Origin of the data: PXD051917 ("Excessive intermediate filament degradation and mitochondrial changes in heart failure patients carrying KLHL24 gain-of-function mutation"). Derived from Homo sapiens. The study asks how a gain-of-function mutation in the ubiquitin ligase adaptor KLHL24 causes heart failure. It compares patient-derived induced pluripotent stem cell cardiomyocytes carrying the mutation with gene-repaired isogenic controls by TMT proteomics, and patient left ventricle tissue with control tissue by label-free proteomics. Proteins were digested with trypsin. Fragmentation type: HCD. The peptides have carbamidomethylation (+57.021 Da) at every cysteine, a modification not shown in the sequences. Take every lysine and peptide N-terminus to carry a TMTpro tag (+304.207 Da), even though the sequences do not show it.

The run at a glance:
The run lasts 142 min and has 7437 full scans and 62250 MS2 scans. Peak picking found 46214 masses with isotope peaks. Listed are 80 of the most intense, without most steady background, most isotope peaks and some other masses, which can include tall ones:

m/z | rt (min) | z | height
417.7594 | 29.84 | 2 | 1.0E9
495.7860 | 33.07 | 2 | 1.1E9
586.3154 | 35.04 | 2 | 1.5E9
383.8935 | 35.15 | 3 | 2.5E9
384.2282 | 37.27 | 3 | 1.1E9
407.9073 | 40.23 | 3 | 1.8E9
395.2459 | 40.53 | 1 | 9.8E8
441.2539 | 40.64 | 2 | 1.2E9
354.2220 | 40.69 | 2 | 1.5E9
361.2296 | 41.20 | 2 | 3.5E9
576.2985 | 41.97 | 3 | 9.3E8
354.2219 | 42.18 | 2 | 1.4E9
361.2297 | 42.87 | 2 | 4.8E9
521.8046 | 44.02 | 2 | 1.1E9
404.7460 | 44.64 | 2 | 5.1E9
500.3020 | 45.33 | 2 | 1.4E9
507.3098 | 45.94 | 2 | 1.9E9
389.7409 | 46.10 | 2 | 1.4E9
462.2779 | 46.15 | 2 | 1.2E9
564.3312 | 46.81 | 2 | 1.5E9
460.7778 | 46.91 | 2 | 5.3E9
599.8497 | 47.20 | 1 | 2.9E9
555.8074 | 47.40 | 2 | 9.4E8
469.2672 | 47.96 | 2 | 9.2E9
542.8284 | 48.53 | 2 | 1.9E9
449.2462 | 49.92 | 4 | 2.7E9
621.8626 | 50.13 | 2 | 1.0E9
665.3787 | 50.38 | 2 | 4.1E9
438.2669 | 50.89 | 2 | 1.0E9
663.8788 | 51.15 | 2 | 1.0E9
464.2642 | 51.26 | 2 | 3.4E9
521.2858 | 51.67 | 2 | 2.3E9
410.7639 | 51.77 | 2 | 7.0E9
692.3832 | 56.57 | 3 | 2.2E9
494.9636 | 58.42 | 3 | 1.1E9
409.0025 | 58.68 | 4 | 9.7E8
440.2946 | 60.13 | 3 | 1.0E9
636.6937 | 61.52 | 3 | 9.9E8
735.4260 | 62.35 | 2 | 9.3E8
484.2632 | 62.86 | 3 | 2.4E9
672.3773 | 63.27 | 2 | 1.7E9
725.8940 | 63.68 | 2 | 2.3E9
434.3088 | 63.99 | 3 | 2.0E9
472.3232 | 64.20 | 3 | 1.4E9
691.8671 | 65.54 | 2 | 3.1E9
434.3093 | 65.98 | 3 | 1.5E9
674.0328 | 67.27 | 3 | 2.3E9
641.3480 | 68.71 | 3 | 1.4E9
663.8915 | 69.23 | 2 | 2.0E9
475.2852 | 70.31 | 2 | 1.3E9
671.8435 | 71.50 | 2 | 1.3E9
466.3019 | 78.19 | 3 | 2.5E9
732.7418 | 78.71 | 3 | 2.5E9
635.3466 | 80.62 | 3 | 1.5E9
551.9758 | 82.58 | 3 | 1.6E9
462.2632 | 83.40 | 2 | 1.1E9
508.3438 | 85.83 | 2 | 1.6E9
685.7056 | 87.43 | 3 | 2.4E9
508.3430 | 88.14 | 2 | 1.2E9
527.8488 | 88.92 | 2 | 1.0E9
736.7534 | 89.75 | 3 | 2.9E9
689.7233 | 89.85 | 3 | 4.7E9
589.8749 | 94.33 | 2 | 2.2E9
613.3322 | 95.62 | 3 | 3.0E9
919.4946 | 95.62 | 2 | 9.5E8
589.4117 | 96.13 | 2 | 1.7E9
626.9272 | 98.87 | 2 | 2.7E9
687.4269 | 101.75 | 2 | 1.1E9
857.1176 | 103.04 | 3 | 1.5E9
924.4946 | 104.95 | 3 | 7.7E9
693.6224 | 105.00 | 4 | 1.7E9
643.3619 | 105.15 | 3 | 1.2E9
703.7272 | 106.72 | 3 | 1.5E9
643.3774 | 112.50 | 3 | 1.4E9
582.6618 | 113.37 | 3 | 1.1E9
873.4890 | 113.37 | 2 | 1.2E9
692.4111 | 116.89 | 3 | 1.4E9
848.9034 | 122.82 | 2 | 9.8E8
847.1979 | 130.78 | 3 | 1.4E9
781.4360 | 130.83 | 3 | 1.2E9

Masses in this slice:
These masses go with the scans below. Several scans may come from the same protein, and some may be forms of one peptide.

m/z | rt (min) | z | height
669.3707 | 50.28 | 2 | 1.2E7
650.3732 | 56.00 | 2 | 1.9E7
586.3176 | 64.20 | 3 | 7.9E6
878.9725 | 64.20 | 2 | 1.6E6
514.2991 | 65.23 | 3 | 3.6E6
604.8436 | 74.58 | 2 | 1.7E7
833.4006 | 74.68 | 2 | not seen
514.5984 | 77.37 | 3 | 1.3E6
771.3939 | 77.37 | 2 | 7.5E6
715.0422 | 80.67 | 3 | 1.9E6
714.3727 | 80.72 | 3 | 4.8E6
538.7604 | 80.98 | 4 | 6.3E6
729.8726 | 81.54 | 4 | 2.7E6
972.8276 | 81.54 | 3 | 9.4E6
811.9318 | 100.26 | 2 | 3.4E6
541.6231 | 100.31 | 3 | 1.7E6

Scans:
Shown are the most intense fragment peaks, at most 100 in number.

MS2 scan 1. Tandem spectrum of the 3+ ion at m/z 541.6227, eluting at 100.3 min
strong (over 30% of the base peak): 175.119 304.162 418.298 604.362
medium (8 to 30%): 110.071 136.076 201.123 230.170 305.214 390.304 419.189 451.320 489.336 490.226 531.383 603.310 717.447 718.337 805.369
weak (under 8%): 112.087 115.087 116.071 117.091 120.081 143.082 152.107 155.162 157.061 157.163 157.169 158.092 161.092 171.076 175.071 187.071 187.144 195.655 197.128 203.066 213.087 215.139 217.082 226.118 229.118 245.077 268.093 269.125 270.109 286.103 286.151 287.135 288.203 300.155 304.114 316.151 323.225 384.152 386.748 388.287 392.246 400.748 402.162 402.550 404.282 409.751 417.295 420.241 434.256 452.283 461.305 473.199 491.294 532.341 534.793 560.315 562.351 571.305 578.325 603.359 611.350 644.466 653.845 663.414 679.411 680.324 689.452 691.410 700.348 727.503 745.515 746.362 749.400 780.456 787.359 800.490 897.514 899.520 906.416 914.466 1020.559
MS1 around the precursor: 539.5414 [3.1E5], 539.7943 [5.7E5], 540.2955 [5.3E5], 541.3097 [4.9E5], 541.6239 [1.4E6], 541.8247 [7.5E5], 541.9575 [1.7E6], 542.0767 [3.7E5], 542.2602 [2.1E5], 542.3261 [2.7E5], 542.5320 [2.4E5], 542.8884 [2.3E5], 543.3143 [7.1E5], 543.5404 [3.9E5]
Candidate: IADLTSDLADER
Confidence: confident, 99%
Marked peaks:
175.12,y1
304.16,y2
419.19,y3
490.23,y4
603.31,y5
718.34,y6
805.37,y7
906.42,y8
418.30,b1
489.34,b2
604.36,b3
717.45,b4
1020.56,b7
158.09,y1-NH3
286.15,y2-H2O
287.14,y2-NH3
402.16,y3-NH3
473.20,y4-NH3
787.36,y7-H2O
800.49,b5-H2O
390.30,a1
689.45,a4
175.07,SD-CO internal
187.07,AD internal
187.14,LT-CO internal
197.13,LT-H2O internal
201.12,DL-CO internal
203.07,SD internal
215.14,LT internal
217.08,DE-CO internal
229.12,DL internal
245.08,DE internal
286.10,TSD-H2O internal
300.16,ADL internal
304.11,TSD internal
316.15,SDL internal
112.09,imm(R-NH3)
305.21,tag ion

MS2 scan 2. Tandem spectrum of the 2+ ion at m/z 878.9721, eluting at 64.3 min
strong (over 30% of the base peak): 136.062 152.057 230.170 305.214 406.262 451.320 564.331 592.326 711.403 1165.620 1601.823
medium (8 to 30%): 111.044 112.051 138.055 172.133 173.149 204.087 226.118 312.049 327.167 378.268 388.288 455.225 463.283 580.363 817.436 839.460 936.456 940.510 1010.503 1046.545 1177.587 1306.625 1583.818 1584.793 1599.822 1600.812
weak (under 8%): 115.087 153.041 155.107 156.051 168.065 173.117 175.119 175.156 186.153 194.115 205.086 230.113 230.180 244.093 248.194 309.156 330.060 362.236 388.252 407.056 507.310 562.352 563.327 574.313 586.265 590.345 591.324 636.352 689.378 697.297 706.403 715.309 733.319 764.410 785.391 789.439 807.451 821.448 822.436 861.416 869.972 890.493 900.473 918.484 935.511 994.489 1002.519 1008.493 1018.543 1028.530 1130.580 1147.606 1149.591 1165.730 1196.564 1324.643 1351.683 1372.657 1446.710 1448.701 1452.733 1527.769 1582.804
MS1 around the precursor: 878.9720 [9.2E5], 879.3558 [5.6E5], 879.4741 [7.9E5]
Candidate: TGEPQTQMEK
Confidence: confident, 99%
Marked peaks:
451.32,y1
580.36,y2
711.40,y3
839.46,y4
940.51,y5
1165.62,y7
1351.68,y9
406.26,b1
463.28,b2
592.33,b3
689.38,b4
817.44,b5
918.48,b6
1046.55,b7
1177.59,b8
1306.63,b9
562.35,y2-H2O
821.45,y4-H2O
822.44,y4-NH3
1147.61,y7-H2O
574.31,b3-H2O
900.47,b6-H2O
1028.53,b7-H2O
378.27,a1
564.33,a3
789.44,a5
890.49,a6
1018.54,a7
1149.59,a8
869.97,prec-H2O++
226.12,PQ internal
230.11,QT internal
309.16,PQT-H2O internal
327.17,PQT internal
455.23,PQTQ internal
586.27,PQTQM internal
715.31,PQTQME internal
305.21,tag ion

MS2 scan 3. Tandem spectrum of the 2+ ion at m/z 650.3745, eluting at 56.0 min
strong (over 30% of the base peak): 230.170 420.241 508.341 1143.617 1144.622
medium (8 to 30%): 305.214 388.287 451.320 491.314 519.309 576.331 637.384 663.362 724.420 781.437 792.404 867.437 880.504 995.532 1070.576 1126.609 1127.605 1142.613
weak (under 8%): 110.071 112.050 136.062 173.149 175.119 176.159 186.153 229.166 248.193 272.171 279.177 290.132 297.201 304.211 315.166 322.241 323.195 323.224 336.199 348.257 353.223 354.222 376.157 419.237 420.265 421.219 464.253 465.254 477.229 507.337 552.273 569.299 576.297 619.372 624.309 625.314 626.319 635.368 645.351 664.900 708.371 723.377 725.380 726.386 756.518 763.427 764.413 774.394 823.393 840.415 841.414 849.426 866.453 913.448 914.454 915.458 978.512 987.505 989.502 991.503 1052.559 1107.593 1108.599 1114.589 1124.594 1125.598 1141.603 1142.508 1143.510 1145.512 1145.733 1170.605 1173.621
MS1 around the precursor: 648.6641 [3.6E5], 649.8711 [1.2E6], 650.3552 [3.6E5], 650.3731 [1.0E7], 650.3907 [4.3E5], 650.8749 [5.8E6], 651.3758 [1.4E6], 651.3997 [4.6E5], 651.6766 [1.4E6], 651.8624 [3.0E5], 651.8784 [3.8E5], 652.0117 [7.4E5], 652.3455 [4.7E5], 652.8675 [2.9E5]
Candidate: DVGSEGK
Confidence: confident, 99%
Marked peaks:
451.32,y1
508.34,y2
637.38,y3
724.42,y4
781.44,y5
880.50,y6
420.24,b1
519.31,b2
576.33,b3
663.36,b4
792.40,b5
849.43,b6
619.37,y3-H2O
763.43,y5-H2O
764.41,y5-NH3
645.35,b4-H2O
774.39,b5-H2O
491.31,a2
635.37,a4
305.21,tag ion

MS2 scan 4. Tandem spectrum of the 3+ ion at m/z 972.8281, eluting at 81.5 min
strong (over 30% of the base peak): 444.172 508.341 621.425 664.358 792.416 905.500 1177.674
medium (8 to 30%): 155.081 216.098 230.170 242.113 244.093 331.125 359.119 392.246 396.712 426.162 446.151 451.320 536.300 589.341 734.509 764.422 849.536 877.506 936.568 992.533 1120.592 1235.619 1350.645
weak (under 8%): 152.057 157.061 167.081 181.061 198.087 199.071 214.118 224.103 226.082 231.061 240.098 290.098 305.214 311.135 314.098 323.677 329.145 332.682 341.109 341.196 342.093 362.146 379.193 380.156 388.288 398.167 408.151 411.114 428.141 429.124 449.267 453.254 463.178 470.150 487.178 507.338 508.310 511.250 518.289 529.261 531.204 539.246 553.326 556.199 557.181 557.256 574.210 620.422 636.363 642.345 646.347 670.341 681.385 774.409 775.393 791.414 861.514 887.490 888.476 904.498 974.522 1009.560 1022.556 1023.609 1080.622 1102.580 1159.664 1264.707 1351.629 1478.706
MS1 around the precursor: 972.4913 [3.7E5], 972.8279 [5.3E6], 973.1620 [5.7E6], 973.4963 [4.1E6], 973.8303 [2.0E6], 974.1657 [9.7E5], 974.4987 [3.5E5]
Candidate: SGSQQISQDDQSSSPGSSDILGK
Confidence: confident, 99%
Marked peaks:
451.32,y1
508.34,y2
621.43,y3
734.51,y4
849.54,y5
936.57,y6
1023.61,y7
1080.62,y8
1177.67,y9
589.34,y9++
1264.71,y10
392.25,b1
449.27,b2
536.30,b3
664.36,b4
792.42,b5
905.50,b6
992.53,b7
1120.59,b8
1235.62,b9
1350.65,b10
1478.71,b11
1159.66,y9-H2O
518.29,b3-H2O
646.35,b4-H2O
774.41,b5-H2O
775.39,b5-NH3
887.49,b6-H2O
888.48,b6-NH3
974.52,b7-H2O
1102.58,b8-H2O
508.31,a3
636.36,a4
764.42,a5
877.51,a6
155.08,PG internal
198.09,SQ-H2O internal
216.10,SQ internal
224.10,SPG-H2O internal
231.06,DD internal
242.11,SPG internal
244.09,QD internal
290.10,SSD internal
329.15,SSPG internal
331.13,SQD internal
359.12,QDD internal
444.17,PGSSD internal
446.15,SQDD internal
487.18,QDDQ internal
557.26,PGSSDI internal
305.21,tag ion

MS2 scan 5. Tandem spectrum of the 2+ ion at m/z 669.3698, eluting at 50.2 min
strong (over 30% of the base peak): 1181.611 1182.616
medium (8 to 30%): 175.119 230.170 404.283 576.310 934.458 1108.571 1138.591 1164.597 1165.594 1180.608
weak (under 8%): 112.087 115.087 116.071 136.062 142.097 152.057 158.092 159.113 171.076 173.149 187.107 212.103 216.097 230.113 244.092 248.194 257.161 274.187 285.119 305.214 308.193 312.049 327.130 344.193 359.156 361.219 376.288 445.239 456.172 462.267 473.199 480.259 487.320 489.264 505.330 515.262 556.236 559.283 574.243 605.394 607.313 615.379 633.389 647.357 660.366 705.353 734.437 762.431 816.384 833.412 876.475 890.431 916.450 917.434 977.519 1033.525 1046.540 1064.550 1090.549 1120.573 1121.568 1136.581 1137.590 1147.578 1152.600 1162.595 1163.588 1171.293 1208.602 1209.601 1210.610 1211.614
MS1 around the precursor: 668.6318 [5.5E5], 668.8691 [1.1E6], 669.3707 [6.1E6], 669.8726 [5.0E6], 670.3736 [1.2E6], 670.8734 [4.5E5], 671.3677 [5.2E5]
Candidate: VTQENTSVR
Confidence: confident, 99%
Marked peaks:
175.12,y1
274.19,y2
361.22,y3
462.27,y4
576.31,y5
705.35,y6
833.41,y7
934.46,y8
404.28,b1
505.33,b2
633.39,b3
762.43,b4
876.48,b5
977.52,b6
1064.55,b7
158.09,y1-NH3
257.16,y2-NH3
344.19,y3-NH3
445.24,y4-NH3
559.28,y5-NH3
816.38,y7-NH3
916.45,y8-H2O
917.43,y8-NH3
487.32,b2-H2O
615.38,b3-H2O
1046.54,b7-H2O
376.29,a1
605.39,a3
734.44,a4
660.37,prec-H2O++
359.16,TQE internal
473.20,TQEN internal
112.09,imm(R-NH3)
305.21,tag ion

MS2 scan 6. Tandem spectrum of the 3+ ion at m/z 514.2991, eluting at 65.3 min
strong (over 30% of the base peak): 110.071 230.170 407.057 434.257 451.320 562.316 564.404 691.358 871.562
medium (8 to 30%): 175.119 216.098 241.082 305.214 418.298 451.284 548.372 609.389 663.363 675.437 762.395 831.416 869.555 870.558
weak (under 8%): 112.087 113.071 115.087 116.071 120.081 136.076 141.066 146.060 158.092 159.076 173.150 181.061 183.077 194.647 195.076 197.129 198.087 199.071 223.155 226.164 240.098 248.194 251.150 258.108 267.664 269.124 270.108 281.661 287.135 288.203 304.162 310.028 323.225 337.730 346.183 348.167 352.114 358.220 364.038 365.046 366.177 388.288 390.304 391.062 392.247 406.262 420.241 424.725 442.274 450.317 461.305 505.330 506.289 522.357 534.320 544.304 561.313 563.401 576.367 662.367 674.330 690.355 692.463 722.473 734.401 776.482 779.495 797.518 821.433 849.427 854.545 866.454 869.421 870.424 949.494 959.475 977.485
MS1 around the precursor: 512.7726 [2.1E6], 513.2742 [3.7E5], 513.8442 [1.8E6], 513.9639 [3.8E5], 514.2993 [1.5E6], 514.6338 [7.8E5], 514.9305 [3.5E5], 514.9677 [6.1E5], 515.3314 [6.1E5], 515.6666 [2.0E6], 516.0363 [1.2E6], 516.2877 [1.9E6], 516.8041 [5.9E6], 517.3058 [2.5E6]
Candidate: EQEASQLK
Confidence: confident, 99%
Marked peaks:
451.32,y1
226.16,y1++
564.40,y2
692.46,y3
779.50,y4
434.26,b1
562.32,b2
691.36,b3
762.40,b4
849.43,b5
977.49,b6
675.44,y3-NH3
544.30,b2-H2O
674.33,b3-NH3
831.42,b5-H2O
959.48,b6-H2O
406.26,a1
534.32,a2
663.36,a3
734.40,a4
821.43,a5
949.49,a6
141.07,AS-H2O internal
159.08,AS internal
198.09,SQ-H2O internal
216.10,SQ internal
240.10,QE-H2O internal
258.11,QE internal
269.12,ASQ-H2O internal
287.14,ASQ internal
305.21,tag ion

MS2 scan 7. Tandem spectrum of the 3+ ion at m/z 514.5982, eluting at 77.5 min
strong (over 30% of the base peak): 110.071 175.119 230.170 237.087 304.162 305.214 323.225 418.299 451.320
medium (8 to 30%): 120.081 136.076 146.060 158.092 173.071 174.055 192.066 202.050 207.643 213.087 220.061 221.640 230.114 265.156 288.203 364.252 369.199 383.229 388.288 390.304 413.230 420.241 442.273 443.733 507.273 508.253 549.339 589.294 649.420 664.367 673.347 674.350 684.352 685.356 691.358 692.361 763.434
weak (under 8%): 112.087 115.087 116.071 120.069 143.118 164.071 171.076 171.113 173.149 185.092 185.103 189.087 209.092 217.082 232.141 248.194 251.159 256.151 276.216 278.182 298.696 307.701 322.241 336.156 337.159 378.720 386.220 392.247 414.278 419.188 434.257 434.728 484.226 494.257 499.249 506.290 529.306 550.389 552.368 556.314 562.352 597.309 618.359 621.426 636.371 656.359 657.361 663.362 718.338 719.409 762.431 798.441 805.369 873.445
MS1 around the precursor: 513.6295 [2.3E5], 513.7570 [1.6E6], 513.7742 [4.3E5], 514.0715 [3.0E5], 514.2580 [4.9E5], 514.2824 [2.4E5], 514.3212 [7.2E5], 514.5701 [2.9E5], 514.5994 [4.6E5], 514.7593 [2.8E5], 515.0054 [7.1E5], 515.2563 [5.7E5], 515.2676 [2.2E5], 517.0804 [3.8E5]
Candidate: LMSTSEGIDER
Confidence: confident, 99%
Marked peaks:
175.12,y1
304.16,y2
419.19,y3
589.29,y5
718.34,y6
805.37,y7
418.30,b1
549.34,b2
636.37,b3
158.09,y1-NH3
618.36,b3-H2O
719.41,b4-H2O
390.30,a1
112.09,imm(R-NH3)
305.21,tag ion

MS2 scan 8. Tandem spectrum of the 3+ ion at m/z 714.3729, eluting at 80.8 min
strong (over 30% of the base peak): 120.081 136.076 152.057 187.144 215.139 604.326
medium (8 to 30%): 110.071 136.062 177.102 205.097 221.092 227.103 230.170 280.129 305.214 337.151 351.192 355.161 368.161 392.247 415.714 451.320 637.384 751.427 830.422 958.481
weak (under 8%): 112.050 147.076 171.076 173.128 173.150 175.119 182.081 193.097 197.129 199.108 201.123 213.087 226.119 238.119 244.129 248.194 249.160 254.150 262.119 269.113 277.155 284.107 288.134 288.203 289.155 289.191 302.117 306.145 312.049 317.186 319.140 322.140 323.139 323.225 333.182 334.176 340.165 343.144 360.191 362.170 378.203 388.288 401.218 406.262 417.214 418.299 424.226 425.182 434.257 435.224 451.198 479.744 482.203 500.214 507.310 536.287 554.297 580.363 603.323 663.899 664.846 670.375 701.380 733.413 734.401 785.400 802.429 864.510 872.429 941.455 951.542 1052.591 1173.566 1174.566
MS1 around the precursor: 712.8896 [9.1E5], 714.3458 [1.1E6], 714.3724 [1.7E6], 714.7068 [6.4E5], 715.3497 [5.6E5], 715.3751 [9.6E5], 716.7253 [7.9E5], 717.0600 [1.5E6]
Candidate: SPDPEQMTSINGEK
Confidence: confident, 99%
Marked peaks:
451.32,y1
580.36,y2
637.38,y3
751.43,y4
864.51,y5
951.54,y6
1052.59,y7
392.25,b1
604.33,b3
701.38,b4
830.42,b5
958.48,b6
733.41,y4-H2O
734.40,y4-NH3
941.46,b6-NH3
802.43,a5
337.15,PEQ-H2O internal
355.16,PEQ internal
305.21,tag ion

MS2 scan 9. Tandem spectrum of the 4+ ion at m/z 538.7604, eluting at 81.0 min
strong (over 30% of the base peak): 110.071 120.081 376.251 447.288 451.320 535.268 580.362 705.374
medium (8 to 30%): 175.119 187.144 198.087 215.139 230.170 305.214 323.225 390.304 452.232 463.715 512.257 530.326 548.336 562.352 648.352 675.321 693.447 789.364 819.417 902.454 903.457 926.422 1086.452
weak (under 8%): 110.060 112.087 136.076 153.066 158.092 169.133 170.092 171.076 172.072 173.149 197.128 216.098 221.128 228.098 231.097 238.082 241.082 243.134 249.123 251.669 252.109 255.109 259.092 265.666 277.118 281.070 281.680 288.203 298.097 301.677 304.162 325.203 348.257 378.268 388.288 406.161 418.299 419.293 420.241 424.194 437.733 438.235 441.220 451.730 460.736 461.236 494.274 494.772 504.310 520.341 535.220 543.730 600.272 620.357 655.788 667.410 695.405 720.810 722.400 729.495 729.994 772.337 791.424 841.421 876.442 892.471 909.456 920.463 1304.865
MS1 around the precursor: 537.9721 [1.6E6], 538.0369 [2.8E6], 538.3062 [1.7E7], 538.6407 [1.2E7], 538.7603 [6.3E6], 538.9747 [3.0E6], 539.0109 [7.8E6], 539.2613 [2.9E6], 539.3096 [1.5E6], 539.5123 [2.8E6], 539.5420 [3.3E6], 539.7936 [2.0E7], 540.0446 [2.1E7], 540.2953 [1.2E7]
Candidate: AATFEELCHNYAHER
Confidence: confident, 99%
Marked peaks:
175.12,y1
304.16,y2
441.22,y3
512.26,y4
675.32,y5
789.36,y6
926.42,y7
463.72,y7++
1086.45,y8
543.73,y8++
600.27,y9++
376.25,b1
447.29,b2
548.34,b3
695.41,b4
158.09,y1-NH3
424.19,y3-NH3
772.34,y6-NH3
535.22,y8-NH3++
655.79,y10-H2O++
530.33,b3-H2O
348.26,a1
419.29,a2
520.34,a3
667.41,a4
215.14,EL-CO internal
221.13,TF-CO internal
231.10,EE-CO internal
241.08,EE-H2O internal
243.13,EL internal
249.12,TF internal
252.11,HN internal
259.09,EE internal
277.12,FE internal
298.10,CH internal
406.16,FEE internal
110.07,imm(H)
112.09,imm(R-NH3)
120.08,imm(F)
136.08,imm(Y)
305.21,tag ion

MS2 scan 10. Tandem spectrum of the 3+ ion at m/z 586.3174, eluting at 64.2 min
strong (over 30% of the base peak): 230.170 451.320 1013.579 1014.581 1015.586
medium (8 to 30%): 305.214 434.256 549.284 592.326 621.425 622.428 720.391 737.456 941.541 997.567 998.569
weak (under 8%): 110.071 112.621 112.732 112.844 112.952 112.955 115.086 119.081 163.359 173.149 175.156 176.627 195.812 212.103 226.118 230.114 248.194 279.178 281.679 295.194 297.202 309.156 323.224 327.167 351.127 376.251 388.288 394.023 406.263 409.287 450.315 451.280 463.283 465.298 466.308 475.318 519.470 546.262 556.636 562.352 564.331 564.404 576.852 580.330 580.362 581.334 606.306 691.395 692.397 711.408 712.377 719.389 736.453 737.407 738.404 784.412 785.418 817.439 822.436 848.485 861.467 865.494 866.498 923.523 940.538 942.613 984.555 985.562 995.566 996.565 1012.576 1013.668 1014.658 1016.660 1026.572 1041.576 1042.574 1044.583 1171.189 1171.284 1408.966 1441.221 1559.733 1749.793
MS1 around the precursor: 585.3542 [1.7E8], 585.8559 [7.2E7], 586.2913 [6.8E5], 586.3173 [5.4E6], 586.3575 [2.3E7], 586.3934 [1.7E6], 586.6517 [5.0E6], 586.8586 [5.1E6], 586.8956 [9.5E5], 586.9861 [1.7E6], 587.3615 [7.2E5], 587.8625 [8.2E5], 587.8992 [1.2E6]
Same neutral mass as scan 2, at another charge and at about the same time. The peaks in common include scan 2's b1, b2, b3, b5, y1, y2 and y3.
Candidate: TGEPQTQMEK
Confidence: fairly confident, 90%
Marked peaks:
451.32,y1
580.36,y2
711.41,y3
406.26,b1
463.28,b2
592.33,b3
817.44,b5
562.35,y2-H2O
281.68,y2-H2O++
822.44,y4-NH3
564.33,a3
305.21,tag ion

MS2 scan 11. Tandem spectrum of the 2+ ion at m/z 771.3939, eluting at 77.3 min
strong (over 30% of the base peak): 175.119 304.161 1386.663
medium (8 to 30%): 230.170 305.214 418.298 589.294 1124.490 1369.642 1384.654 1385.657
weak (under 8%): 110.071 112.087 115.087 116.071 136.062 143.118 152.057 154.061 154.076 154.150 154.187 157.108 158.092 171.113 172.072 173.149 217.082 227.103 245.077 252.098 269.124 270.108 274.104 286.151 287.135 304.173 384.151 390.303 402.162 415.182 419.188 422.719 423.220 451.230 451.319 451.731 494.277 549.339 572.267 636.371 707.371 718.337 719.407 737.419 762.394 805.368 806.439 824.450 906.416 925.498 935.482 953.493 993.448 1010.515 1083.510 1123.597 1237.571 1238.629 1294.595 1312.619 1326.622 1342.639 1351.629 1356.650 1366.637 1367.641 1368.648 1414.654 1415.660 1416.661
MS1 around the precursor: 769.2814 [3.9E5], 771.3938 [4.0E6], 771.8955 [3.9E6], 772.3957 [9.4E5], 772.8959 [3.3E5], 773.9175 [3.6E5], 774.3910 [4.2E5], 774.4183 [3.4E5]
The same neutral mass as scan 7, at another charge and at about the same time. Recurring here: that scan's b2, b3, y1, y2, y3, y5, y6 and y7.
Candidate: LMSTSEGIDER
Confidence: confident, 99%
Marked peaks:
175.12,y1
304.16,y2
419.19,y3
589.29,y5
718.34,y6
805.37,y7
906.42,y8
993.45,y9
1124.49,y10
418.30,b1
549.34,b2
636.37,b3
737.42,b4
824.45,b5
953.49,b6
1010.52,b7
1123.60,b8
1238.63,b9
157.11,y1-H2O
158.09,y1-NH3
286.15,y2-H2O
287.14,y2-NH3
402.16,y3-NH3
572.27,y5-NH3
719.41,b4-H2O
806.44,b5-H2O
935.48,b6-H2O
390.30,a1
925.50,a6
762.39,prec-H2O++
143.12,GI-CO internal
171.11,GI internal
217.08,SE internal
245.08,DE internal
274.10,SEG internal
415.18,EGID internal
112.09,imm(R-NH3)
305.21,tag ion

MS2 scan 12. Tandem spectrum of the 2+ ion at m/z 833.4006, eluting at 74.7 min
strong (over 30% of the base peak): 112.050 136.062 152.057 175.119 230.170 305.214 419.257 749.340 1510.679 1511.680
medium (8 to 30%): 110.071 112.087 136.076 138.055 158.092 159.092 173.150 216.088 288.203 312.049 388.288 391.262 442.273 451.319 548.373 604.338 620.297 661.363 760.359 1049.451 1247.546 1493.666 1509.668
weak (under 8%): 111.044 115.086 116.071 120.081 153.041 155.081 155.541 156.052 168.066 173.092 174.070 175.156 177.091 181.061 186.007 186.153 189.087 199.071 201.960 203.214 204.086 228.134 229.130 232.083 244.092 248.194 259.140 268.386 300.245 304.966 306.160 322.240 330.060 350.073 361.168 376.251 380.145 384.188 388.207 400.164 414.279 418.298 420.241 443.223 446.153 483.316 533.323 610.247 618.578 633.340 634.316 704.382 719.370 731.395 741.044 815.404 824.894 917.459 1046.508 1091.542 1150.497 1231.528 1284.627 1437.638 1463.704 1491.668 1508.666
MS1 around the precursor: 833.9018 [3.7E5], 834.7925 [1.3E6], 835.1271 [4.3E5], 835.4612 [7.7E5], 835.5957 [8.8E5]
Candidate: NPTGGADEWQMR
Confidence: confident, 99%
Marked peaks:
175.12,y1
306.16,y2
620.30,y4
749.34,y5
1049.45,y9
1150.50,y10
1247.55,y11
419.26,b1
731.40,b5
917.46,b7
1046.51,b8
1491.67,b11
158.09,y1-NH3
391.26,a1
824.89,prec-NH3++
244.09,GAD internal
384.19,PTGGA internal
112.09,imm(R-NH3)
159.09,imm(W)
305.21,tag ion

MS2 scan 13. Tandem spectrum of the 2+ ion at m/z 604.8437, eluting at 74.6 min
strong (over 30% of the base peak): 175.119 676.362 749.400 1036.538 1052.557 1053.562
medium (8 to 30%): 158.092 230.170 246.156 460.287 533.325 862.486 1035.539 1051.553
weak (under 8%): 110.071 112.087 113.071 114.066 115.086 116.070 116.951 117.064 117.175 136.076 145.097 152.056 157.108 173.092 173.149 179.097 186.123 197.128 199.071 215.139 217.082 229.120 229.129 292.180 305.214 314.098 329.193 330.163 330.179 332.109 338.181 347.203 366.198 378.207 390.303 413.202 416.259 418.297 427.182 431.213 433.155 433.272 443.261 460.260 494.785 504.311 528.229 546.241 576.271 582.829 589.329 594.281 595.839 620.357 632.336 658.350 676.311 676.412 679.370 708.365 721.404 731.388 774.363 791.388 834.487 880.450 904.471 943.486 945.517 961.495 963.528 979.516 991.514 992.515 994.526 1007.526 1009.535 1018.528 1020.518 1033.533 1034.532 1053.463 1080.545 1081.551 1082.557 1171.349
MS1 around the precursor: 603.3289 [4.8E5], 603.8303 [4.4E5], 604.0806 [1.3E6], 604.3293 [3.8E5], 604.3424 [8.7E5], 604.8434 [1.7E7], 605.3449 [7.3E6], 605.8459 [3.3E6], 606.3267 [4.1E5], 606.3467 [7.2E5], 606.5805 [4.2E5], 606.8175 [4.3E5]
Candidate: LDSELTAR
Confidence: confident, 99%
Marked peaks:
175.12,y1
246.16,y2
347.20,y3
460.29,y4
589.33,y5
676.36,y6
791.39,y7
418.30,b1
533.33,b2
620.36,b3
749.40,b4
862.49,b5
963.53,b6
157.11,y1-H2O
158.09,y1-NH3
229.13,y2-NH3
329.19,y3-H2O
330.18,y3-NH3
443.26,y4-NH3
658.35,y6-H2O
774.36,y7-NH3
731.39,b4-H2O
945.52,b6-H2O
390.30,a1
721.40,a4
834.49,a5
595.84,prec-H2O++
145.10,TA-CO internal
173.09,TA internal
197.13,LT-H2O internal
199.07,SE-H2O internal
215.14,LT internal
217.08,SE internal
314.10,DSE-H2O internal
330.16,SEL internal
332.11,DSE internal
431.21,SELT internal
112.09,imm(R-NH3)
305.21,tag ion

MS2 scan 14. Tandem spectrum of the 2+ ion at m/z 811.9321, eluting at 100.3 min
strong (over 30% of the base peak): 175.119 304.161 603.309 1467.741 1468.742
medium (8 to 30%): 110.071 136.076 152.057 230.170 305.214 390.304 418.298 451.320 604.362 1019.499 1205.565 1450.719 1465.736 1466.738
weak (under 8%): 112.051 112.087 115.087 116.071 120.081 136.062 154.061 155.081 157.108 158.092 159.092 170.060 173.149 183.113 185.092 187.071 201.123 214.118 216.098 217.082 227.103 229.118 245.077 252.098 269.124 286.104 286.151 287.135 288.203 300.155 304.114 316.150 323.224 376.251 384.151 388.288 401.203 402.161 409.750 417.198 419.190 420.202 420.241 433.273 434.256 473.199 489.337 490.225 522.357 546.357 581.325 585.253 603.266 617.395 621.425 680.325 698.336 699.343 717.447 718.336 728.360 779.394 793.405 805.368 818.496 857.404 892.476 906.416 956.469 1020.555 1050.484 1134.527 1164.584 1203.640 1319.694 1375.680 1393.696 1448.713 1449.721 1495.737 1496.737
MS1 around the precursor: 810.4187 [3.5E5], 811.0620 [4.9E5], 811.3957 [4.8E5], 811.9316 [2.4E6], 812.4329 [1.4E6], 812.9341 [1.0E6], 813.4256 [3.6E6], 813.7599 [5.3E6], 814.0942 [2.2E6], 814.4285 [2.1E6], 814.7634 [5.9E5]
Same neutral mass as scan 1, in a different charge state and at about the same time. Shared peaks include scan 1's y1, y2, y3, y4, y5, y6, y7 and y8.
Candidate: IADLTSDLADER
Confidence: confident, 99%
Marked peaks:
175.12,y1
304.16,y2
419.19,y3
490.23,y4
603.31,y5
718.34,y6
805.37,y7
906.42,y8
1019.50,y9
1134.53,y10
1205.57,y11
418.30,b1
489.34,b2
604.36,b3
717.45,b4
818.50,b5
1020.56,b7
1319.69,b10
157.11,y1-H2O
158.09,y1-NH3
286.15,y2-H2O
287.14,y2-NH3
402.16,y3-NH3
473.20,y4-NH3
390.30,a1
187.07,AD internal
201.12,DL-CO internal
217.08,DE-CO internal
229.12,DL internal
245.08,DE internal
286.10,TSD-H2O internal
300.16,ADL internal
304.11,TSD internal
316.15,SDL internal
401.20,ADLT internal
417.20,DLTS internal
112.09,imm(R-NH3)
305.21,tag ion
Likely interfering peptide: DMEVLSQEIVR [z=2] - b3 680.33, b4 779.39, b5 892.48, y10 1203.64

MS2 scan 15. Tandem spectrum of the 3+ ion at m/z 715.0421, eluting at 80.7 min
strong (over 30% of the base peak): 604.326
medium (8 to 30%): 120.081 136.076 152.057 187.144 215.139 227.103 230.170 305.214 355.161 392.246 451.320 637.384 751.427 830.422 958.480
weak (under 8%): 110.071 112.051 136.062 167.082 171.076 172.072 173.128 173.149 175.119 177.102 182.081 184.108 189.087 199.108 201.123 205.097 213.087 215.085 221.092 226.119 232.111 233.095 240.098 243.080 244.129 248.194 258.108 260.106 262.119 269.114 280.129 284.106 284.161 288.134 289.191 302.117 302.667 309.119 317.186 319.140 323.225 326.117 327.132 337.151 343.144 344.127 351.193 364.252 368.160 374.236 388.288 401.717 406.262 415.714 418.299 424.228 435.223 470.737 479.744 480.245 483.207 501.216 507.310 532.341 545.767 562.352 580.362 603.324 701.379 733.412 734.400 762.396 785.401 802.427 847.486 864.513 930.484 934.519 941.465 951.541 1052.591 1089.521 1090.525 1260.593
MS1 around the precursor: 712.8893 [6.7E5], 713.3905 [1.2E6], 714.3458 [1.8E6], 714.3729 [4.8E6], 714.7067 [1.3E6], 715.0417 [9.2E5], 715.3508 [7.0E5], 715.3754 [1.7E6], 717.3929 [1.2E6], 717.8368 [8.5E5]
Candidate: SPDPEQMTSINGEK at M+2
Confidence: confident, 99%
Marked peaks:
451.32,y1
580.36,y2
637.38,y3
751.43,y4
864.51,y5
951.54,y6
1052.59,y7
392.25,b1
604.33,b3
701.38,b4
830.42,b5
958.48,b6
1089.52,b7
562.35,y2-H2O
733.41,y4-H2O
734.40,y4-NH3
847.49,y5-NH3
934.52,y6-NH3
364.25,a1
802.43,a5
930.48,a6
171.08,TS-H2O internal
172.07,NG internal
173.13,SI-CO internal
189.09,TS internal
199.11,PE-CO internal
201.12,SI internal
213.09,PD internal
215.09,MT-H2O internal
227.10,PE internal
232.11,QM-CO internal
233.10,MT internal
240.10,EQ-H2O internal
258.11,EQ internal
260.11,QM internal
337.15,PEQ-H2O internal
355.16,PEQ internal
305.21,tag ion
1090.53,b7 13C

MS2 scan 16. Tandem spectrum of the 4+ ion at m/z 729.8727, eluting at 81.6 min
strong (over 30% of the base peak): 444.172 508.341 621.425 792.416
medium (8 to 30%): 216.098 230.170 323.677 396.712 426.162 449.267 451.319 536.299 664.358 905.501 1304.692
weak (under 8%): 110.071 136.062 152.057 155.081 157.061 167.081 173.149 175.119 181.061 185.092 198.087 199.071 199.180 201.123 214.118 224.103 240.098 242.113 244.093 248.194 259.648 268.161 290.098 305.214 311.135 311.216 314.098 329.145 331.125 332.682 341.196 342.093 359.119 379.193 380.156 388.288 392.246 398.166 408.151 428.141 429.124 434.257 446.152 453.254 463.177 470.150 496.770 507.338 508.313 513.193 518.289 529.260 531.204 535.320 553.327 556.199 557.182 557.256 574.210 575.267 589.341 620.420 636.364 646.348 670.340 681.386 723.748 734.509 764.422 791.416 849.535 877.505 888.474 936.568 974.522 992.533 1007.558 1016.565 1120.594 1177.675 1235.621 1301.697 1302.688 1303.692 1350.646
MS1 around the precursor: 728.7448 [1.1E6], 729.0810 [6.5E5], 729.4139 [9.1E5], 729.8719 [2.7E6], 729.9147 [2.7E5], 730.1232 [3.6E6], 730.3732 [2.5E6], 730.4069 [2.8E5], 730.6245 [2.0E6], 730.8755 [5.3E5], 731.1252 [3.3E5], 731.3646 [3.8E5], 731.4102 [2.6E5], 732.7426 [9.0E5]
The same neutral mass as scan 4, in a different charge state and at about the same time. The peaks in common include that scan's y1, y2, y3, y4, y5, y6, y9 and y9++.
Candidate: SGSQQISQDDQSSSPGSSDILGK
Confidence: confident, 99%
Marked peaks:
451.32,y1
508.34,y2
621.43,y3
311.22,y3++
734.51,y4
849.54,y5
936.57,y6
1177.68,y9
589.34,y9++
392.25,b1
449.27,b2
536.30,b3
664.36,b4
792.42,b5
905.50,b6
992.53,b7
1120.59,b8
1235.62,b9
1350.65,b10
518.29,b3-H2O
646.35,b4-H2O
888.47,b6-NH3
974.52,b7-H2O
636.36,a4
764.42,a5
877.51,a6
155.08,PG internal
167.08,SP-H2O internal
185.09,SP internal
198.09,SQ-H2O internal
201.12,IS internal
216.10,SQ internal
224.10,SPG-H2O internal
242.11,SPG internal
244.09,QD internal
290.10,SSD internal
329.15,SSPG internal
331.13,SQD internal
359.12,QDD internal
444.17,PGSSD internal
446.15,SQDD internal
557.26,PGSSDI internal
305.21,tag ion

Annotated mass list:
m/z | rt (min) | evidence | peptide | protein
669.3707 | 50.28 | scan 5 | VTQENTSVR | MYO18B
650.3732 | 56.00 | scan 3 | DVGSEGK | MYO18B
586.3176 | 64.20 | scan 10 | TGEPQTQMEK | MYO18B
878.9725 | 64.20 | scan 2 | TGEPQTQMEK | MYO18B
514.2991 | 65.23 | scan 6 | EQEASQLK | MYO18B
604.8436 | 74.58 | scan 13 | LDSELTAR | MYO18B (or a close relative)
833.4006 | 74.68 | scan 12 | NPTGGADEWQMR | MYO18B
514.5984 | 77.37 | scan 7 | LMSTSEGIDER | MYO18B
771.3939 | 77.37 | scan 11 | LMSTSEGIDER | MYO18B
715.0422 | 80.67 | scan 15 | SPDPEQMTSINGEK at M+2 | MYO18B
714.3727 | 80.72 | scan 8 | SPDPEQMTSINGEK | MYO18B
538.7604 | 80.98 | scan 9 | AATFEELCHNYAHER | MYO18B
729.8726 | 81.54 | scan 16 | SGSQQISQDDQSSSPGSSDILGK | MYO18B
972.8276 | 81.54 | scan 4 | SGSQQISQDDQSSSPGSSDILGK | MYO18B
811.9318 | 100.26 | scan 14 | IADLTSDLADER | MYO18B
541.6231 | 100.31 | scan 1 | IADLTSDLADER | MYO18B

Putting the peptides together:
- Scans 1, 2, 3, 4, 5, 6, 7, 8, 9, 10, 11, 12, 13, 14, 15 and 16: 11 peptides of Unconventional myosin-XVIIIb (MYO18B, Q8IUG5). These scans cover residues 85-107, 114-127, 301-307, 348-357, 960-974, 1284-1294, 1439-1450, 1510-1521, 1543-1550, 1630-1638 and 1652-1659 of its 2567 residues. 1 of the peptides could also come from a close relative.